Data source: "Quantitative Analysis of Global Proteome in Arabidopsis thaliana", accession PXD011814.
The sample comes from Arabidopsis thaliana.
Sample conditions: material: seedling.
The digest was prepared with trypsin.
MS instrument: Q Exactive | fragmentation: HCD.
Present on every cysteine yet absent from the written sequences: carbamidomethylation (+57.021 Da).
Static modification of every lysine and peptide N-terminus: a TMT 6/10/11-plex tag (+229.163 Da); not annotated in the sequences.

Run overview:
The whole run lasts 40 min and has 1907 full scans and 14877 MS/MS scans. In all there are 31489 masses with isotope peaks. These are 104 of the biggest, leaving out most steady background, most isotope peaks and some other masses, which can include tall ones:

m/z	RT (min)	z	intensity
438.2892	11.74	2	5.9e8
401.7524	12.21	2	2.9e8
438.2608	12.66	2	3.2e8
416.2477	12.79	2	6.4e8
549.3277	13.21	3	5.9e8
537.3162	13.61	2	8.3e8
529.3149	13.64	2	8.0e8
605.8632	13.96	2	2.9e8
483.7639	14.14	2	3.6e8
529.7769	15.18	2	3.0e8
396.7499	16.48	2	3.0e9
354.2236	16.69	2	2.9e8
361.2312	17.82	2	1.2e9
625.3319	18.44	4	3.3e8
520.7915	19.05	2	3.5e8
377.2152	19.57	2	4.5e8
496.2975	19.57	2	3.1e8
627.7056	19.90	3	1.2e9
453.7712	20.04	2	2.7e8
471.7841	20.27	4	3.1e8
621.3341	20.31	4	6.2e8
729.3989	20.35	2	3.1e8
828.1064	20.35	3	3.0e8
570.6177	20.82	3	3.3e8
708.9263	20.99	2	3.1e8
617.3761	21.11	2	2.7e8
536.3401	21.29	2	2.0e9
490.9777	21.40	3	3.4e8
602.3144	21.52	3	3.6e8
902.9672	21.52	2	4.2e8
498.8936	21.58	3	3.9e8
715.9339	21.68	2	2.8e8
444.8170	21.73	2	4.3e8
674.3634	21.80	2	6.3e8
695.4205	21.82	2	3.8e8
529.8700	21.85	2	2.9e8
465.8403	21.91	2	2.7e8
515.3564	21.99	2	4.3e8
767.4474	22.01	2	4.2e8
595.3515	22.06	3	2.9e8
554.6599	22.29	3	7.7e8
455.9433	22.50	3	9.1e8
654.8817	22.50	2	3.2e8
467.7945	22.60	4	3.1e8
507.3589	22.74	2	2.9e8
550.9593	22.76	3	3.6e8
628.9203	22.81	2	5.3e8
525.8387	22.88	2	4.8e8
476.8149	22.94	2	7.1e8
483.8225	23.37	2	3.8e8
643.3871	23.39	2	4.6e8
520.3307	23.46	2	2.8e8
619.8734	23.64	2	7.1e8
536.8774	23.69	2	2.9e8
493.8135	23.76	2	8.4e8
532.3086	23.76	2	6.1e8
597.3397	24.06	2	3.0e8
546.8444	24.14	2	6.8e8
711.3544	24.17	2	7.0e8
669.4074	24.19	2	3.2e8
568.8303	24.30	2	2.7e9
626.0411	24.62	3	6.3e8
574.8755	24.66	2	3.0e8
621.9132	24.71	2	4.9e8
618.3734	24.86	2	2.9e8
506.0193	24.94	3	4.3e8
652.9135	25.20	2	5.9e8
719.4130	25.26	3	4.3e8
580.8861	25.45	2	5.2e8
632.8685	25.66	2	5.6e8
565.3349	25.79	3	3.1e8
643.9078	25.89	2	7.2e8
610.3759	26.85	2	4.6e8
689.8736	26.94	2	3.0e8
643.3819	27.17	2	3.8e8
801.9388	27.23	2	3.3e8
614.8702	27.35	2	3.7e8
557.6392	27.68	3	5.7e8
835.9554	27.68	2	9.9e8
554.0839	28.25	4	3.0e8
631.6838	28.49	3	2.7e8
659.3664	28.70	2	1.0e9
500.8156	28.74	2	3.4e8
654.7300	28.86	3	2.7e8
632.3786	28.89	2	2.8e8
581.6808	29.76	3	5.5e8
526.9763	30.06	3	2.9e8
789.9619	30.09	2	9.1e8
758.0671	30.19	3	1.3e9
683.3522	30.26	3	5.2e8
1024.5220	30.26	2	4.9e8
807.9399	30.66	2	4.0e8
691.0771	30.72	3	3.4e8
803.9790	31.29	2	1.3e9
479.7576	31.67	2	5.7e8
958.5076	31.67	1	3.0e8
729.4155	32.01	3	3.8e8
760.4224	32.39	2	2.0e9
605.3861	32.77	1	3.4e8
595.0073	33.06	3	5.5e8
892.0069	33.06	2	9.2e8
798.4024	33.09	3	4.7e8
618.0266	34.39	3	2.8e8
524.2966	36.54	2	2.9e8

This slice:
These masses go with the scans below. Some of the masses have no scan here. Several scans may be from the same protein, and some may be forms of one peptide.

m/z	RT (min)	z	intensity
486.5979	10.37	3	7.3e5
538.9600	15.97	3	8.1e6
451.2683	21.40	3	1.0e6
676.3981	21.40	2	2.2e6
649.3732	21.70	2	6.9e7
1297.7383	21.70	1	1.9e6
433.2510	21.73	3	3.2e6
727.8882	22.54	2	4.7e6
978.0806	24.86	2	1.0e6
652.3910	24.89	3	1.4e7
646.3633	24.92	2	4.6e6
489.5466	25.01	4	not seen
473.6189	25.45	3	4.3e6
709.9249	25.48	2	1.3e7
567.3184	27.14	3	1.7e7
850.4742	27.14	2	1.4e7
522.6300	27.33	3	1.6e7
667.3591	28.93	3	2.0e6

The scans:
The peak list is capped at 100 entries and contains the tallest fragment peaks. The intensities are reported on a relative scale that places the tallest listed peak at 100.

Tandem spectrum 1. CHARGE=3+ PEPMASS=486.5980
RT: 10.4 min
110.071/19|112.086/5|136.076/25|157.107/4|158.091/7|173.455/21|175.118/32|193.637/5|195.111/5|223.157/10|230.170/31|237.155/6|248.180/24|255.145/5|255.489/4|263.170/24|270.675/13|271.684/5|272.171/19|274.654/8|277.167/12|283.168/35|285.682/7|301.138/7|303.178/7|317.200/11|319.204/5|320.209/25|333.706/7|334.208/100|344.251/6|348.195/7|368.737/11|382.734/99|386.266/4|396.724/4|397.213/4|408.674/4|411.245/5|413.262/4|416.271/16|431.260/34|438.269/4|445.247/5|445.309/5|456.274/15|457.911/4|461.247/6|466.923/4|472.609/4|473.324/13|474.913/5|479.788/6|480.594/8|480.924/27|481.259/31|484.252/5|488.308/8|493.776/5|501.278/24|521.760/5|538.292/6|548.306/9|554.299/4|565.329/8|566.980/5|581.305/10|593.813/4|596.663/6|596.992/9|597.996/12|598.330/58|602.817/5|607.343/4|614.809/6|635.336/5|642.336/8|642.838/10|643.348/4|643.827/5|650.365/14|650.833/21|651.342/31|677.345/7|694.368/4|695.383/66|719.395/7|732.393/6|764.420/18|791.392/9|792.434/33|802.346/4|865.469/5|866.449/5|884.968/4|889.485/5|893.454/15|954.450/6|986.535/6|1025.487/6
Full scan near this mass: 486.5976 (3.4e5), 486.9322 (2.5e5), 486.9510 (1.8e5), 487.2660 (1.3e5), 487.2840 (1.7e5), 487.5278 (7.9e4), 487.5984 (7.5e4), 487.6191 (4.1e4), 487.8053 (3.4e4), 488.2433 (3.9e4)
Sequences that fit: {"SVAYNEHRPR": 0.99}
Source protein: ATP-dependent Clp protease proteolytic subunit-related protein 3, chloroplastic (CLPR3, Q8L770)
Assignments: 110.071 -> imm H, 112.086 -> imm R-NH3, 136.076 -> imm Y, 157.107 -> y1-H2O, 158.091 -> y1-NH3, 175.118 -> y1, 230.170 -> whole tag, 255.145 -> y2-NH3, 272.171 -> y2, 274.654 -> y4-NH3²⁺, 283.168 -> y4²⁺, 317.200 -> b1, 411.245 -> y3-NH3, 416.271 -> b2, 480.594 -> p-H2O³⁺, 480.924 -> p-NH3³⁺, 481.259 -> p-NH3³⁺ M+1, 521.760 -> y8²⁺, 548.306 -> y4-NH3, 565.329 -> y4, 593.813 -> b8²⁺, 642.336 -> b9²⁺, 642.838 -> b9²⁺ M+1, 650.365 -> b4, 677.345 -> y5-NH3, 694.368 -> y5, 764.420 -> b5, 791.392 -> y6-NH3, 893.454 -> b6, 954.450 -> y7-NH3, 1025.487 -> y8-NH3

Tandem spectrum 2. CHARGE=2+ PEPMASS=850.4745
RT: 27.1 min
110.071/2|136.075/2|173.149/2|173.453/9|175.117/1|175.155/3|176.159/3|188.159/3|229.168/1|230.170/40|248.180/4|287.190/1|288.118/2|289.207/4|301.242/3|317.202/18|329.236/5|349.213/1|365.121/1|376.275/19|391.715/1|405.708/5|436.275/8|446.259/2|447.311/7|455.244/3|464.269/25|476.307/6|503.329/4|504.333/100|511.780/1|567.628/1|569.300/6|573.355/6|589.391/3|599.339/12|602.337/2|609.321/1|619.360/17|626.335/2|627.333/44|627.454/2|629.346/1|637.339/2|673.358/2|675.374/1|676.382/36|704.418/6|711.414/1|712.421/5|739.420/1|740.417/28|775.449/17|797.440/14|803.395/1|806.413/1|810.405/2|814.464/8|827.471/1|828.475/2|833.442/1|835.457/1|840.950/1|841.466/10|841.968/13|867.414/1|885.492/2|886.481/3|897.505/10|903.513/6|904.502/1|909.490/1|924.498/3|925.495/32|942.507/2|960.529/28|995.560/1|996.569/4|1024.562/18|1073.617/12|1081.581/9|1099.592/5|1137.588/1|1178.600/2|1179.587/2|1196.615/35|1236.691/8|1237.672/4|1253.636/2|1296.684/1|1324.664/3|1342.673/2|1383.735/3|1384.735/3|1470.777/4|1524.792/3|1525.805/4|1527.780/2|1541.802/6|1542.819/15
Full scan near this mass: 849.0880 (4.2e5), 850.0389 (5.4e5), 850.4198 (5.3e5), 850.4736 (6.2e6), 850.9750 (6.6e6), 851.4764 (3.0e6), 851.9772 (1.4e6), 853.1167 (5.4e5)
Sequences that fit: {"SFYLGQVGN[Deamidated]GAK": 0.99}
Source protein: Glyoxylate/succinic semialdehyde reductase 1 (GLYR1, Q9LSV0)
Assignments: 136.075 -> imm Y, 230.170 -> whole tag, 289.207 -> a1, 317.202 -> b1, 376.275 -> y1, 436.275 -> a2, 446.259 -> b2-H2O, 447.311 -> y2, 464.269 -> b2, 504.333 -> y3, 599.339 -> a3, 602.337 -> y4-NH3, 609.321 -> b3-H2O, 619.360 -> y4, 627.333 -> b3, 676.382 -> y5, 712.421 -> a4, 740.417 -> b4, 775.449 -> y6, 797.440 -> b5, 841.466 -> p-H2O²⁺, 841.968 -> p-NH3²⁺, 886.481 -> y7-NH3, 897.505 -> a6, 903.513 -> y7, 925.495 -> b6, 960.529 -> y8, 996.569 -> a7, 1024.562 -> b7, 1073.617 -> y9, 1081.581 -> b8, 1178.600 -> b9-H2O, 1179.587 -> b9-NH3, 1196.615 -> b9, 1253.636 -> b10, 1296.684 -> a11, 1324.664 -> b11, 1383.735 -> y11, 1384.735 -> y11 M+1

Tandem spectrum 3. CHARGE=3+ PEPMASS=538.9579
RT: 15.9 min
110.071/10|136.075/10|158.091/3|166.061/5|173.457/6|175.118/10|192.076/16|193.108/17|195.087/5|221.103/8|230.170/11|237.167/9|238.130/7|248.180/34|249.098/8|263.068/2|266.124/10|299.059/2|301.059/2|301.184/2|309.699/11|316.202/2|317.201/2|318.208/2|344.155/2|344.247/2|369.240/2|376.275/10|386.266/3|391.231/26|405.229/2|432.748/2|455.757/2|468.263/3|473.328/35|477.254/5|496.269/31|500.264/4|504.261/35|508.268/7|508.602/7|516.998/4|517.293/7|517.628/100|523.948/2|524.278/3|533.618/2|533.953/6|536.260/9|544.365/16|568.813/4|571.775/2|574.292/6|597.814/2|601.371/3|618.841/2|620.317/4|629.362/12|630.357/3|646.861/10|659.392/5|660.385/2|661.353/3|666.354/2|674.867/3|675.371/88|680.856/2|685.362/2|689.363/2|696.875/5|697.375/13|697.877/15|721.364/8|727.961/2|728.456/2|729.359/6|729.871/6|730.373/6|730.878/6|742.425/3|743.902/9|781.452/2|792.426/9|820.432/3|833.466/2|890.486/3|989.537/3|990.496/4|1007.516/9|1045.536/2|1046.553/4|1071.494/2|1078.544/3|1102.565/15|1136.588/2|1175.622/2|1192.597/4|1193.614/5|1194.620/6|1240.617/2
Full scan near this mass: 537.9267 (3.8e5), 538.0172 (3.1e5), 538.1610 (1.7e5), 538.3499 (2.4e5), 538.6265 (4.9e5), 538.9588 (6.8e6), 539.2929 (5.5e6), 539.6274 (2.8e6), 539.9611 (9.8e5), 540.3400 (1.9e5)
Sequences that fit: {"RPYYM[Oxidation]DAPK": 0.90}
Source protein: ATP-dependent Clp protease proteolytic subunit-related protein 3, chloroplastic (CLPR3, Q8L770)
Assignments: 136.075 -> imm Y, 230.170 -> whole tag, 237.167 -> y2²⁺, 376.275 -> y1, 386.266 -> b1, 405.229 -> b4²⁺, 473.328 -> y2, 517.628 -> p-CH4SO³⁺, 536.260 -> b6²⁺, 544.365 -> y3, 571.775 -> b7²⁺, 629.362 -> b3-NH3, 659.392 -> y4, 742.425 -> y5-CH4SO, 792.426 -> b4-NH3, 1007.516 -> b6-CH4SO, 1078.544 -> b7-CH4SO

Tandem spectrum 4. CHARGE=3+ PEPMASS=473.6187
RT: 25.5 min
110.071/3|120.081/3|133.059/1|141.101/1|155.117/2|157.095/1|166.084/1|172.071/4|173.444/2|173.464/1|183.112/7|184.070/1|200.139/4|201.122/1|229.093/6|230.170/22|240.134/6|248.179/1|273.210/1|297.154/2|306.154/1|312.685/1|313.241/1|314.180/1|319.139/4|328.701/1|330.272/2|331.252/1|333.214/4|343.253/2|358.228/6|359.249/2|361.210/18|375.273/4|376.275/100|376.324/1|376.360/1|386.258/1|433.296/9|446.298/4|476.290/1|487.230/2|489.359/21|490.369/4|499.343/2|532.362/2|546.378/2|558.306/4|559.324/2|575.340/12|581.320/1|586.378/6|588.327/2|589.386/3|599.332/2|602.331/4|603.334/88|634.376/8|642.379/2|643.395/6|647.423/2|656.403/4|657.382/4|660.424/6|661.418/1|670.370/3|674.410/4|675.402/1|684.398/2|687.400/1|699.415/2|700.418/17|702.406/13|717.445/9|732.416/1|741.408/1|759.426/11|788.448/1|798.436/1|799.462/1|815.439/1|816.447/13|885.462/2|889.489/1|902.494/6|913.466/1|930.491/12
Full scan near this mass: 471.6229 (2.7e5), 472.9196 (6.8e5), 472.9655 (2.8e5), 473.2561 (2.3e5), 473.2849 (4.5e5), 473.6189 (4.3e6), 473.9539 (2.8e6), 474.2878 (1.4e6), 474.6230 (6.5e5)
Sequences that fit: {"MLEVGGNIK": 0.99}
Source protein: Carotenoid 9,10(9',10')-cleavage dioxygenase 1 (CCD1, O65572)
Assignments: 157.095 -> VG internal, 172.071 -> GN internal, 229.093 -> GGN internal, 230.170 -> whole tag, 333.214 -> a1, 359.249 -> y1-NH3, 361.210 -> b1, 376.275 -> y1, 446.298 -> a2, 489.359 -> y2, 575.340 -> a3, 586.378 -> y3-NH3, 603.334 -> b3, 643.395 -> y4-NH3, 660.424 -> y4, 674.410 -> a4, 684.398 -> b4-H2O, 700.418 -> y5-NH3, 702.406 -> b4, 717.445 -> y5, 759.426 -> b5, 788.448 -> a6, 798.436 -> b6-H2O, 816.447 -> b6, 902.494 -> a7, 913.466 -> b7-NH3, 930.491 -> b7

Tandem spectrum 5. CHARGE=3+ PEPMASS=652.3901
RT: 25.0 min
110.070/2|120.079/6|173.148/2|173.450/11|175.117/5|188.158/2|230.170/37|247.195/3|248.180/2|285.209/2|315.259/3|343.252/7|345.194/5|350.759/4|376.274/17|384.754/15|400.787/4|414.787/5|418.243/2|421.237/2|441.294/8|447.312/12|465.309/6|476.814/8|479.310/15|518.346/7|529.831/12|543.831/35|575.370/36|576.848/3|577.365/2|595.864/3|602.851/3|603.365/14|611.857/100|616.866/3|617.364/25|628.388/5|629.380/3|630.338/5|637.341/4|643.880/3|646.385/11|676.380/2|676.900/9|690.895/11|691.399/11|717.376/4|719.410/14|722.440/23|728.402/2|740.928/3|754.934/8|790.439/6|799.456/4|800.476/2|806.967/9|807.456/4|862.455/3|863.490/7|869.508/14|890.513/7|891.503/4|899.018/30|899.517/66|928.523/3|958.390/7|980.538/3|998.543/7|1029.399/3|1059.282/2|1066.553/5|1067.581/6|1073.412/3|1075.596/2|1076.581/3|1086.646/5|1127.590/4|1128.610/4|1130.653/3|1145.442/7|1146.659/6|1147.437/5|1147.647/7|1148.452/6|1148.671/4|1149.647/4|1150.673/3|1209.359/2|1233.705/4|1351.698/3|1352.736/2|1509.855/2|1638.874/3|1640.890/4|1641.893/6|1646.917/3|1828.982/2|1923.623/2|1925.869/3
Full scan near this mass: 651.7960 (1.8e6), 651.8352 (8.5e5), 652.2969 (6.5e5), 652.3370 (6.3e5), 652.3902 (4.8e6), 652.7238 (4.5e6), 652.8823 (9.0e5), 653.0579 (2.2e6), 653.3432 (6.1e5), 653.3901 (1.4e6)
Sequences that fit: {"LKQEEFFGAAK": 0.99}
Source protein: Carotenoid 9,10(9',10')-cleavage dioxygenase 1 (CCD1, O65572)
Assignments: 120.079 -> imm F, 230.170 -> whole tag, 315.259 -> a1, 343.252 -> b1, 350.759 -> b2²⁺, 376.274 -> y1, 414.787 -> b3²⁺, 447.312 -> y2, 479.310 -> b4²⁺, 518.346 -> y3, 543.831 -> b5²⁺, 575.370 -> y4, 617.364 -> b6²⁺, 646.385 -> p-H2O³⁺, 690.895 -> b7²⁺, 691.399 -> b7²⁺ M+1, 719.410 -> b8²⁺, 722.440 -> y5, 754.934 -> b9²⁺, 790.439 -> b10²⁺, 806.967 -> y10²⁺, 869.508 -> y6, 980.538 -> y7-H2O, 998.543 -> y7, 1086.646 -> b5, 1127.590 -> y8, 1233.705 -> b6

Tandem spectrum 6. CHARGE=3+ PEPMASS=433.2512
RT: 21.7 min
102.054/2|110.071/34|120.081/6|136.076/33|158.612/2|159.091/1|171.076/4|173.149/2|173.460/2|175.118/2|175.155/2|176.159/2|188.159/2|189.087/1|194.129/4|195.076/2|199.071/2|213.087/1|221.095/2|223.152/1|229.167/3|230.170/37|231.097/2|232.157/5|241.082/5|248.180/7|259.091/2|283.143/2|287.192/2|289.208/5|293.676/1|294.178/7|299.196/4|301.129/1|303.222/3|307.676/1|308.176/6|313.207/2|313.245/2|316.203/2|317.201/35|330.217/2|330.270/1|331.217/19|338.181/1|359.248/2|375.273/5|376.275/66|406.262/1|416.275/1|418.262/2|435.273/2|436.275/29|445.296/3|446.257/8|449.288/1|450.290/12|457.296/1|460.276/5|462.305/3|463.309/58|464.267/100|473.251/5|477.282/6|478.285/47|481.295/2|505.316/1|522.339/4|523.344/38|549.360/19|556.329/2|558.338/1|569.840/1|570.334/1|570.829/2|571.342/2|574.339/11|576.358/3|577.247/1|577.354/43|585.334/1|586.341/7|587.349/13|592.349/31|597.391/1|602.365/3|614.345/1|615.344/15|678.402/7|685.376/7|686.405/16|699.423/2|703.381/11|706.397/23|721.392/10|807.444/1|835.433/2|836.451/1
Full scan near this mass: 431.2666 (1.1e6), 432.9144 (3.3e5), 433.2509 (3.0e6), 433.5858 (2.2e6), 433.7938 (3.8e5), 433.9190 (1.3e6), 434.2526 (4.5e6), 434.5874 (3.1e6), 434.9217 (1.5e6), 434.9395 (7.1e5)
Sequences that fit: {"SFIEESK": 0.98}
Source protein: Protein BTR1 (BTR1, Q9LZ82)
Assignments: 102.054 -> imm E, 120.081 -> imm F, 223.152 -> y2-H2O²⁺, 230.170 -> whole tag, 231.097 -> EE-CO internal, 232.157 -> y2²⁺, 241.082 -> EE-H2O internal, 259.091 -> EE internal, 289.208 -> a1, 317.201 -> b1, 359.248 -> y1-NH3, 376.275 -> y1, 436.275 -> a2, 445.296 -> y2-H2O, 446.257 -> b2-H2O, 463.309 -> y2, 464.267 -> b2, 549.360 -> a3, 574.339 -> y3-H2O, 577.354 -> b3, 592.349 -> y3, 678.402 -> a4, 703.381 -> y4-H2O, 706.397 -> b4, 721.392 -> y4, 807.444 -> a5, 835.433 -> b5

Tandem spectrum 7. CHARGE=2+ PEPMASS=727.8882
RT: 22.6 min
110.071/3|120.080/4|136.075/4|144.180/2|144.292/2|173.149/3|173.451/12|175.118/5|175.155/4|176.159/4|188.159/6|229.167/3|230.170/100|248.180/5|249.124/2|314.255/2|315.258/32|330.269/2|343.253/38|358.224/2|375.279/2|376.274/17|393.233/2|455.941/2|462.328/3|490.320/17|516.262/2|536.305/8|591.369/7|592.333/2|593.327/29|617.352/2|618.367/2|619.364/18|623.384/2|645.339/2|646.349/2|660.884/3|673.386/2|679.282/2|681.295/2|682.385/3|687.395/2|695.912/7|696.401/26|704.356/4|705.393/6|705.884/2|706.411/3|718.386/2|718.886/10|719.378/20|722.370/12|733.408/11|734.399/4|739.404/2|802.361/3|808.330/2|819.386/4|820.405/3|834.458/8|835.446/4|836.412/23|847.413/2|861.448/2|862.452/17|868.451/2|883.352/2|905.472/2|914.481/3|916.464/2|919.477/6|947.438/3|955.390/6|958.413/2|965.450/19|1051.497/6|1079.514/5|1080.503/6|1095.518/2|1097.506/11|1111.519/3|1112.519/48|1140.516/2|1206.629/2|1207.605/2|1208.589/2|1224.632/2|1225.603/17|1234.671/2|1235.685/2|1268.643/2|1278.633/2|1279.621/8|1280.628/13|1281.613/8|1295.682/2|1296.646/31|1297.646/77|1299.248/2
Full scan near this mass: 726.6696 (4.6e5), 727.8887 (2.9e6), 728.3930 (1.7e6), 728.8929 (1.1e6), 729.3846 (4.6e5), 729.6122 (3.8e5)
Sequences that fit: {"IFENEGCK": 0.99}
Source protein: Arogenate dehydrogenase 2, chloroplastic (TYRAAT2, Q9LMR3)
Assignments: 120.080 -> imm F, 230.170 -> whole tag, 315.258 -> a1, 343.253 -> b1, 376.274 -> y1, 462.328 -> a2, 490.320 -> b2, 536.305 -> y2, 591.369 -> a3, 593.327 -> y3, 619.364 -> b3, 704.356 -> y4-H2O, 718.886 -> p-H2O²⁺, 719.378 -> p-NH3²⁺, 722.370 -> y4, 733.408 -> b4, 819.386 -> y5-NH3, 834.458 -> a5, 836.412 -> y5, 862.452 -> b5, 919.477 -> b6, 947.438 -> y6-H2O, 965.450 -> y6, 1079.514 -> b7, 1112.519 -> y7

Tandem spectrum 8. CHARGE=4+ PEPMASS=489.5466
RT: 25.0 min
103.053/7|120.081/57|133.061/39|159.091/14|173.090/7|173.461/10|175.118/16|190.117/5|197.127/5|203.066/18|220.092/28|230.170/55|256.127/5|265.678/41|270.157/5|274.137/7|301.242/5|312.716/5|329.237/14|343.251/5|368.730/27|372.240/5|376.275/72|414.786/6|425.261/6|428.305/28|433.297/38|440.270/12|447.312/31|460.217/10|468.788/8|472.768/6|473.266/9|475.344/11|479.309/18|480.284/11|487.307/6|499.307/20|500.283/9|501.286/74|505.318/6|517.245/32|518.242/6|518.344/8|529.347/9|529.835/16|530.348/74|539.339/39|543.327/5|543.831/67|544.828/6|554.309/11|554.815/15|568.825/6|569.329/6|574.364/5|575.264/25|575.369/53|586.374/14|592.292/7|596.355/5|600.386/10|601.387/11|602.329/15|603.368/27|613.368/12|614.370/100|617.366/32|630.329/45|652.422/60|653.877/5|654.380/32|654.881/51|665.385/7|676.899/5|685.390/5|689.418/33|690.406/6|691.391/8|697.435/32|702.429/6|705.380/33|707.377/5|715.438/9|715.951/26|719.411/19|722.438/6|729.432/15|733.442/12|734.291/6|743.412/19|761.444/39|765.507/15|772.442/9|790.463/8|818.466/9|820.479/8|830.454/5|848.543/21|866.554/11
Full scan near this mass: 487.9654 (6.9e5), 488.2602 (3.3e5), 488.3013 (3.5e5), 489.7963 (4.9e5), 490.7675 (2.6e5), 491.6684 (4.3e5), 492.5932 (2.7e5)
The same neutral mass as scan 5, at another charge and at about the same time. The peaks in common include scan 5's b5²⁺, b6²⁺, b8²⁺, y1, y2, y3, y4 and y5.
Sequences that fit: {"LKQEEFFGAAK": 0.99}
Source protein: Carotenoid 9,10(9',10')-cleavage dioxygenase 1 (CCD1, O65572)
Assignments: 120.081 -> imm F, 230.170 -> whole tag, 343.251 -> b1, 376.275 -> y1, 414.786 -> b3²⁺, 447.312 -> y2, 479.309 -> b4²⁺, 518.344 -> y3, 543.831 -> b5²⁺, 575.369 -> y4, 617.366 -> b6²⁺, 719.411 -> b8²⁺, 722.438 -> y5

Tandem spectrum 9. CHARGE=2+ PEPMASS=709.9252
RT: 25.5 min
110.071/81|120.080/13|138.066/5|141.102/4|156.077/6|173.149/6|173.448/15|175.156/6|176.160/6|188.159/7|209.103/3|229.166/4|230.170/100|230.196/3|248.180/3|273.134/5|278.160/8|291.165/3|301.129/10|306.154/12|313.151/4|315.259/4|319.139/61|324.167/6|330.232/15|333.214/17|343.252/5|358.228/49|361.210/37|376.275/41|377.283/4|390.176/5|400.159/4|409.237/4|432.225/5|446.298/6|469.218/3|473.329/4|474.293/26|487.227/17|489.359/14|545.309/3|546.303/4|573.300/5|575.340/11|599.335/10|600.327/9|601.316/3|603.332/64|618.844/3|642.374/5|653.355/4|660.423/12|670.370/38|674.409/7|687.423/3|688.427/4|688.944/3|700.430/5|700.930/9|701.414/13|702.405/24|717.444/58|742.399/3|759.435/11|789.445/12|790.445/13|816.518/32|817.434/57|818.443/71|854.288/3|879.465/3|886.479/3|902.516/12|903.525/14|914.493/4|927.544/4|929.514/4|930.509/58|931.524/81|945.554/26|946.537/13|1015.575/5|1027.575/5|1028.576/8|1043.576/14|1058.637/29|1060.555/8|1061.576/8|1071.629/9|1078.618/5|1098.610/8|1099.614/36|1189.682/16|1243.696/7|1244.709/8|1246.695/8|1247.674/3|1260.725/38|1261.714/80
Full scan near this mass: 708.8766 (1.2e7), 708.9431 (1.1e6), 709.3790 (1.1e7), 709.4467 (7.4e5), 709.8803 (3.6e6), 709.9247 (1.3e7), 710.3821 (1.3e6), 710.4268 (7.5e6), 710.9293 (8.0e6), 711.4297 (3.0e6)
Same neutral mass as scan 4, at another charge and at about the same time. Shared peaks include scan 4's b1, b3, b4, y1, y2, y4 and y5.
Sequences that fit: {"MLEVGGNIK": 0.99}
Source protein: Carotenoid 9,10(9',10')-cleavage dioxygenase 1 (CCD1, O65572)
Assignments: 230.170 -> whole tag, 333.214 -> a1, 361.210 -> b1, 376.275 -> y1, 446.298 -> a2, 474.293 -> b2, 489.359 -> y2, 575.340 -> a3, 603.332 -> b3, 660.423 -> y4, 674.409 -> a4, 701.414 -> p-NH3²⁺, 702.405 -> b4, 717.444 -> y5, 816.518 -> y6, 927.544 -> y7-H2O, 945.554 -> y7, 1015.575 -> a8, 1043.576 -> b8, 1058.637 -> y8
Likely co-fragmented peptide: QPGSAFLPAHY (2+, m/z 708.88): 319.139 -> y2, 390.176 -> y3, 487.227 -> y4, 599.335 -> b4, 670.370 -> b5, 817.434 -> b6, 1027.575 -> b8, 1098.610 -> b9

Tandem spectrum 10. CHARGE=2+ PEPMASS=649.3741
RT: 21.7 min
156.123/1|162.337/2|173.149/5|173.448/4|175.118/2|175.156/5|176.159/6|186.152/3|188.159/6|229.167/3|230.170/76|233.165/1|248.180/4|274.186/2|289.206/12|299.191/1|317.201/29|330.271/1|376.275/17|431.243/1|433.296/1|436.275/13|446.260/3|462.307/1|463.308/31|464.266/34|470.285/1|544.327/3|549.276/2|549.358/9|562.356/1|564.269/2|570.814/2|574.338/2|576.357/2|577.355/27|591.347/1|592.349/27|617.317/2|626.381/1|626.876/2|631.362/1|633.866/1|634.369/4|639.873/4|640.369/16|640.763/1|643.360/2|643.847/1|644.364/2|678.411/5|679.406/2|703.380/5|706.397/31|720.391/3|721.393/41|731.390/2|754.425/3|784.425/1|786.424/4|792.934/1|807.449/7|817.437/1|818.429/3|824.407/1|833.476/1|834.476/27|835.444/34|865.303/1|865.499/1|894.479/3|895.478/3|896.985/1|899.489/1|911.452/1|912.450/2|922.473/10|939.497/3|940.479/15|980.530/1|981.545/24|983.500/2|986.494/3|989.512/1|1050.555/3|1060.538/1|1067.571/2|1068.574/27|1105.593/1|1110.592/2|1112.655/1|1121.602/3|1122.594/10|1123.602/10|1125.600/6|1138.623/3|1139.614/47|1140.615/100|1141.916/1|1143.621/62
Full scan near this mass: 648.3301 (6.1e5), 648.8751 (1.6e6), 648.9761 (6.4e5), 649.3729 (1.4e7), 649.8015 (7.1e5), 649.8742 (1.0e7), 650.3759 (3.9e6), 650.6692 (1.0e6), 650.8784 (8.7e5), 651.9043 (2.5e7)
The same neutral mass as scan 6, at another charge and at about the same time. Shared peaks include that scan's b2, b3, b4, b5, y1, y2, y3 and y4.
Sequences that fit: {"SFIEESK": 0.99}
Source protein: Protein BTR1 (BTR1, Q9LZ82)
Assignments: 230.170 -> whole tag, 289.206 -> a1, 317.201 -> b1, 376.275 -> y1, 436.275 -> a2, 446.260 -> b2-H2O, 463.308 -> y2, 464.266 -> b2, 549.358 -> a3, 574.338 -> y3-H2O, 577.355 -> b3, 592.349 -> y3, 640.369 -> p-H2O²⁺, 703.380 -> y4-H2O, 706.397 -> b4, 721.393 -> y4, 807.449 -> a5, 817.437 -> b5-H2O, 834.476 -> y5, 835.444 -> b5, 894.479 -> a6, 895.478 -> a6 M+1, 922.473 -> b6, 981.545 -> y6

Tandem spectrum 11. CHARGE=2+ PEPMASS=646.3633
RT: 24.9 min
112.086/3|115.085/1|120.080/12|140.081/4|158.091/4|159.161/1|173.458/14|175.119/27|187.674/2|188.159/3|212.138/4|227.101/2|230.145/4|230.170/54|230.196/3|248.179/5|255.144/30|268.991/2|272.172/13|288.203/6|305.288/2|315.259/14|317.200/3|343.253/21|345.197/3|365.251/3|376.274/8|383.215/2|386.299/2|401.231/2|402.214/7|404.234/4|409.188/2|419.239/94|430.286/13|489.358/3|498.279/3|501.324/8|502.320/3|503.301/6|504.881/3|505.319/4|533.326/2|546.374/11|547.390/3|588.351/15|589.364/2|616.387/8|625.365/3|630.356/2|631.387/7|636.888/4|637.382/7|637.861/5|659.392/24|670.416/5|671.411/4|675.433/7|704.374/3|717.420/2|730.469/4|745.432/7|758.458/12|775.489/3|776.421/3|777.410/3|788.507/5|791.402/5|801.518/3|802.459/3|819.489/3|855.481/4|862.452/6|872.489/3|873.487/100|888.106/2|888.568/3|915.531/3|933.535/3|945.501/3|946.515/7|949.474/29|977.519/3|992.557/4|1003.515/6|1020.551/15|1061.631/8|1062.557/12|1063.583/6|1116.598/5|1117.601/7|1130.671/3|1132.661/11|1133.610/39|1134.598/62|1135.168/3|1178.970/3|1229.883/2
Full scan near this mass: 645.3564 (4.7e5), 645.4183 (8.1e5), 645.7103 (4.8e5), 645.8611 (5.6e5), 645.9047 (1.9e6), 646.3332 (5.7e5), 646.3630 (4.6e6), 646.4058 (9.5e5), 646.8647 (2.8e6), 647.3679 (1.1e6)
Sequences that fit: {"LSASAVDFPR": 0.99}
Source protein: Carotenoid 9,10(9',10')-cleavage dioxygenase 1 (CCD1, O65572)
Assignments: 112.086 -> imm R-NH3, 120.080 -> imm F, 158.091 -> y1-NH3, 175.119 -> y1, 230.170 -> whole tag, 255.144 -> y2-NH3, 272.172 -> y2, 315.259 -> a1, 343.253 -> b1, 401.231 -> y3-H2O, 402.214 -> y3-NH3, 419.239 -> y3, 430.286 -> b2, 501.324 -> b3, 588.351 -> b4, 659.392 -> b5, 704.374 -> y6, 730.469 -> a6, 758.458 -> b6, 791.402 -> y7, 855.481 -> b7-H2O, 873.487 -> b7, 949.474 -> y9, 992.557 -> a8, 1020.551 -> b8, 1117.601 -> b9

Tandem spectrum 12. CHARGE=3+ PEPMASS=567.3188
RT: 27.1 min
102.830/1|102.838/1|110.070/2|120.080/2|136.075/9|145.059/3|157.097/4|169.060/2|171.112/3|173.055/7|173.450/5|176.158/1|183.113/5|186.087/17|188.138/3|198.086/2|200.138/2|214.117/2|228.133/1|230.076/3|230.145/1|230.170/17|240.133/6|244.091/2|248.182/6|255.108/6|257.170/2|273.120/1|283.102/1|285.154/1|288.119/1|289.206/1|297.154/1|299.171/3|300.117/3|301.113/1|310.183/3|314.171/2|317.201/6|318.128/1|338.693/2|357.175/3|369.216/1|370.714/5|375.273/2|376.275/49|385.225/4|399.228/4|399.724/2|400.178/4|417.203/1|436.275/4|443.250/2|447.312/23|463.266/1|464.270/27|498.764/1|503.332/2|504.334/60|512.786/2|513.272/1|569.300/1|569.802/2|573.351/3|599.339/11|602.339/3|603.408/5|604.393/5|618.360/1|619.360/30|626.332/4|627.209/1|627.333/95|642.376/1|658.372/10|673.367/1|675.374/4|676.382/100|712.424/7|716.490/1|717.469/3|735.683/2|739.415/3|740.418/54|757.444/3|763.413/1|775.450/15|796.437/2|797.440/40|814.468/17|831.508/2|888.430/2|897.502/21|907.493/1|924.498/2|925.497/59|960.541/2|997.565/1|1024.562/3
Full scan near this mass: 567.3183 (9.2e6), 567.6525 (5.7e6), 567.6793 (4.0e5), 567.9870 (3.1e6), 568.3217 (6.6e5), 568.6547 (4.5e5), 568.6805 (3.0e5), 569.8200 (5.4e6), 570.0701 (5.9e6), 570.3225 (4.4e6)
Same neutral mass as scan 2, at another charge and at about the same time. Recurring here: that scan's b6, b7, y1, y2, y3, y4, y5 and y6.
Sequences that fit: {"SFYLGQVGN[Deamidated]GAK": 0.99}
Source protein: Glyoxylate/succinic semialdehyde reductase 1 (GLYR1, Q9LSV0)
Assignments: 120.080 -> imm F, 136.075 -> imm Y, 145.059 -> GN[Deamidated]-CO internal, 157.097 -> VG internal, 171.112 -> LG internal, 173.055 -> GN[Deamidated] internal, 186.087 -> GQ internal, 200.138 -> QV-CO internal, 228.133 -> QV internal, 230.076 -> GN[Deamidated]G internal, 230.170 -> whole tag, 244.091 -> N[Deamidated]GA internal, 285.154 -> GQV internal, 289.206 -> a1, 299.171 -> LGQ internal, 301.113 -> GN[Deamidated]GA internal, 310.183 -> y4²⁺, 317.201 -> b1, 338.693 -> y5²⁺, 376.275 -> y1, 436.275 -> a2, 447.312 -> y2, 464.270 -> b2, 504.334 -> y3, 599.339 -> a3, 602.339 -> y4-NH3, 619.360 -> y4, 627.333 -> b3, 676.382 -> y5, 712.424 -> a4, 740.418 -> b4, 775.450 -> y6, 797.440 -> b5, 897.502 -> a6, 907.493 -> b6-H2O, 925.497 -> b6, 1024.562 -> b7

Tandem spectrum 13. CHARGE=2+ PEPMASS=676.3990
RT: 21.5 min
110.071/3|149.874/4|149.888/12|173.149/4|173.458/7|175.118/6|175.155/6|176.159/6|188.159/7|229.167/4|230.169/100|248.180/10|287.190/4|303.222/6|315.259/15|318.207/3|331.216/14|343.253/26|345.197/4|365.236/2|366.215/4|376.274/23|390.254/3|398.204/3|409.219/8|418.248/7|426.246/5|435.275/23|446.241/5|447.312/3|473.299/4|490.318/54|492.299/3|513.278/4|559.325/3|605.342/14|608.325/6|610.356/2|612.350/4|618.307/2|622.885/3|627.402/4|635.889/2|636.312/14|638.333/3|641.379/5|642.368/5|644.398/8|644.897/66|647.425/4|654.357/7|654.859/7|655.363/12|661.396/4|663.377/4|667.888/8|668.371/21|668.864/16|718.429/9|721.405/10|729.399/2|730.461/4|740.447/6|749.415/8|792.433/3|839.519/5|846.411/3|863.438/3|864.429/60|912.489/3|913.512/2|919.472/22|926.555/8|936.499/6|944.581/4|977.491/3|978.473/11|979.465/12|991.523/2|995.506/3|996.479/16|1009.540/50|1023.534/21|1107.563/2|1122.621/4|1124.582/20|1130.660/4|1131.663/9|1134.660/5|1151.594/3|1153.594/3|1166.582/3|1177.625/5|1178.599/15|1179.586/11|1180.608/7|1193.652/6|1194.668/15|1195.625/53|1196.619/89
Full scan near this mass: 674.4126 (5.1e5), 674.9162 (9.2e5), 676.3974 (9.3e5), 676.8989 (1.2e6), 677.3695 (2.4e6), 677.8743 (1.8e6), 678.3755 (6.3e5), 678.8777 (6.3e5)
Sequences that fit: {"LPSNVVSPPGR": 0.90}
Source protein: ER membrane protein complex subunit 10 (At1g65270, A0A654EWV8)
Assignments: 175.118 -> y1, 230.169 -> whole tag, 315.259 -> a1, 343.253 -> b1, 409.219 -> y4-NH3, 426.246 -> y4, 513.278 -> y5, 612.350 -> y6, 641.379 -> b4, 667.888 -> p-NH3²⁺, 740.447 -> b5, 839.519 -> b6, 912.489 -> y9, 926.555 -> b7, 991.523 -> y10-H2O, 1009.540 -> y10

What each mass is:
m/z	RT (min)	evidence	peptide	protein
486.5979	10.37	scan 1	SVAYNEHRPR	CLPR3
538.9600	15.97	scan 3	RPYYM[Oxidation]DAPK	CLPR3
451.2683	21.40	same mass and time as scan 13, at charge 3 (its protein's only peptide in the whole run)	LPSNVVSPPGR	ER membrane protein complex subunit 10 (A0A654EWV8) (rests on one peptide)
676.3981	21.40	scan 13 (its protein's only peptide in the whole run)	LPSNVVSPPGR	ER membrane protein complex subunit 10 (A0A654EWV8) (rests on one peptide)
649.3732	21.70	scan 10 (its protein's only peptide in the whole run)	SFIEESK	BTR1 (rests on one peptide)
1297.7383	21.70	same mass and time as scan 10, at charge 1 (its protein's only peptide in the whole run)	SFIEESK	BTR1 (rests on one peptide)
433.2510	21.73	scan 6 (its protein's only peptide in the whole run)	SFIEESK	BTR1 (rests on one peptide)
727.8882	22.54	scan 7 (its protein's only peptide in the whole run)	IFENEGCK	TYRAAT2 (rests on one peptide)
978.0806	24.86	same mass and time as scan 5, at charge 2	LKQEEFFGAAK	CCD1
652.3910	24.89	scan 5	LKQEEFFGAAK	CCD1
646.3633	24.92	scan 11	LSASAVDFPR	CCD1
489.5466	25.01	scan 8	LKQEEFFGAAK	CCD1
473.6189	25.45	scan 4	MLEVGGNIK	CCD1
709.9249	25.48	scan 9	MLEVGGNIK	CCD1
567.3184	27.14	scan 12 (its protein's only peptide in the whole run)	SFYLGQVGN[Deamidated]GAK	GLYR1 (rests on one peptide)
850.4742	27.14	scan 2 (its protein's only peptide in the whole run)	SFYLGQVGN[Deamidated]GAK	GLYR1 (rests on one peptide)
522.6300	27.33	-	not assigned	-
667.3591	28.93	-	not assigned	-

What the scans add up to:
- Scans 1 and 3: 2 peptides of ATP-dependent Clp protease proteolytic subunit-related protein 3, chloroplastic (CLPR3, Q8L770). These scans cover residues 107-116 and 284-292 of its 330 residues.
- Scans 4, 5, 8, 9 and 11: 3 peptides of Carotenoid 9,10(9',10')-cleavage dioxygenase 1 (CCD1, O65572). These scans cover residues 125-135, 394-403 and 445-453 of its 538 residues.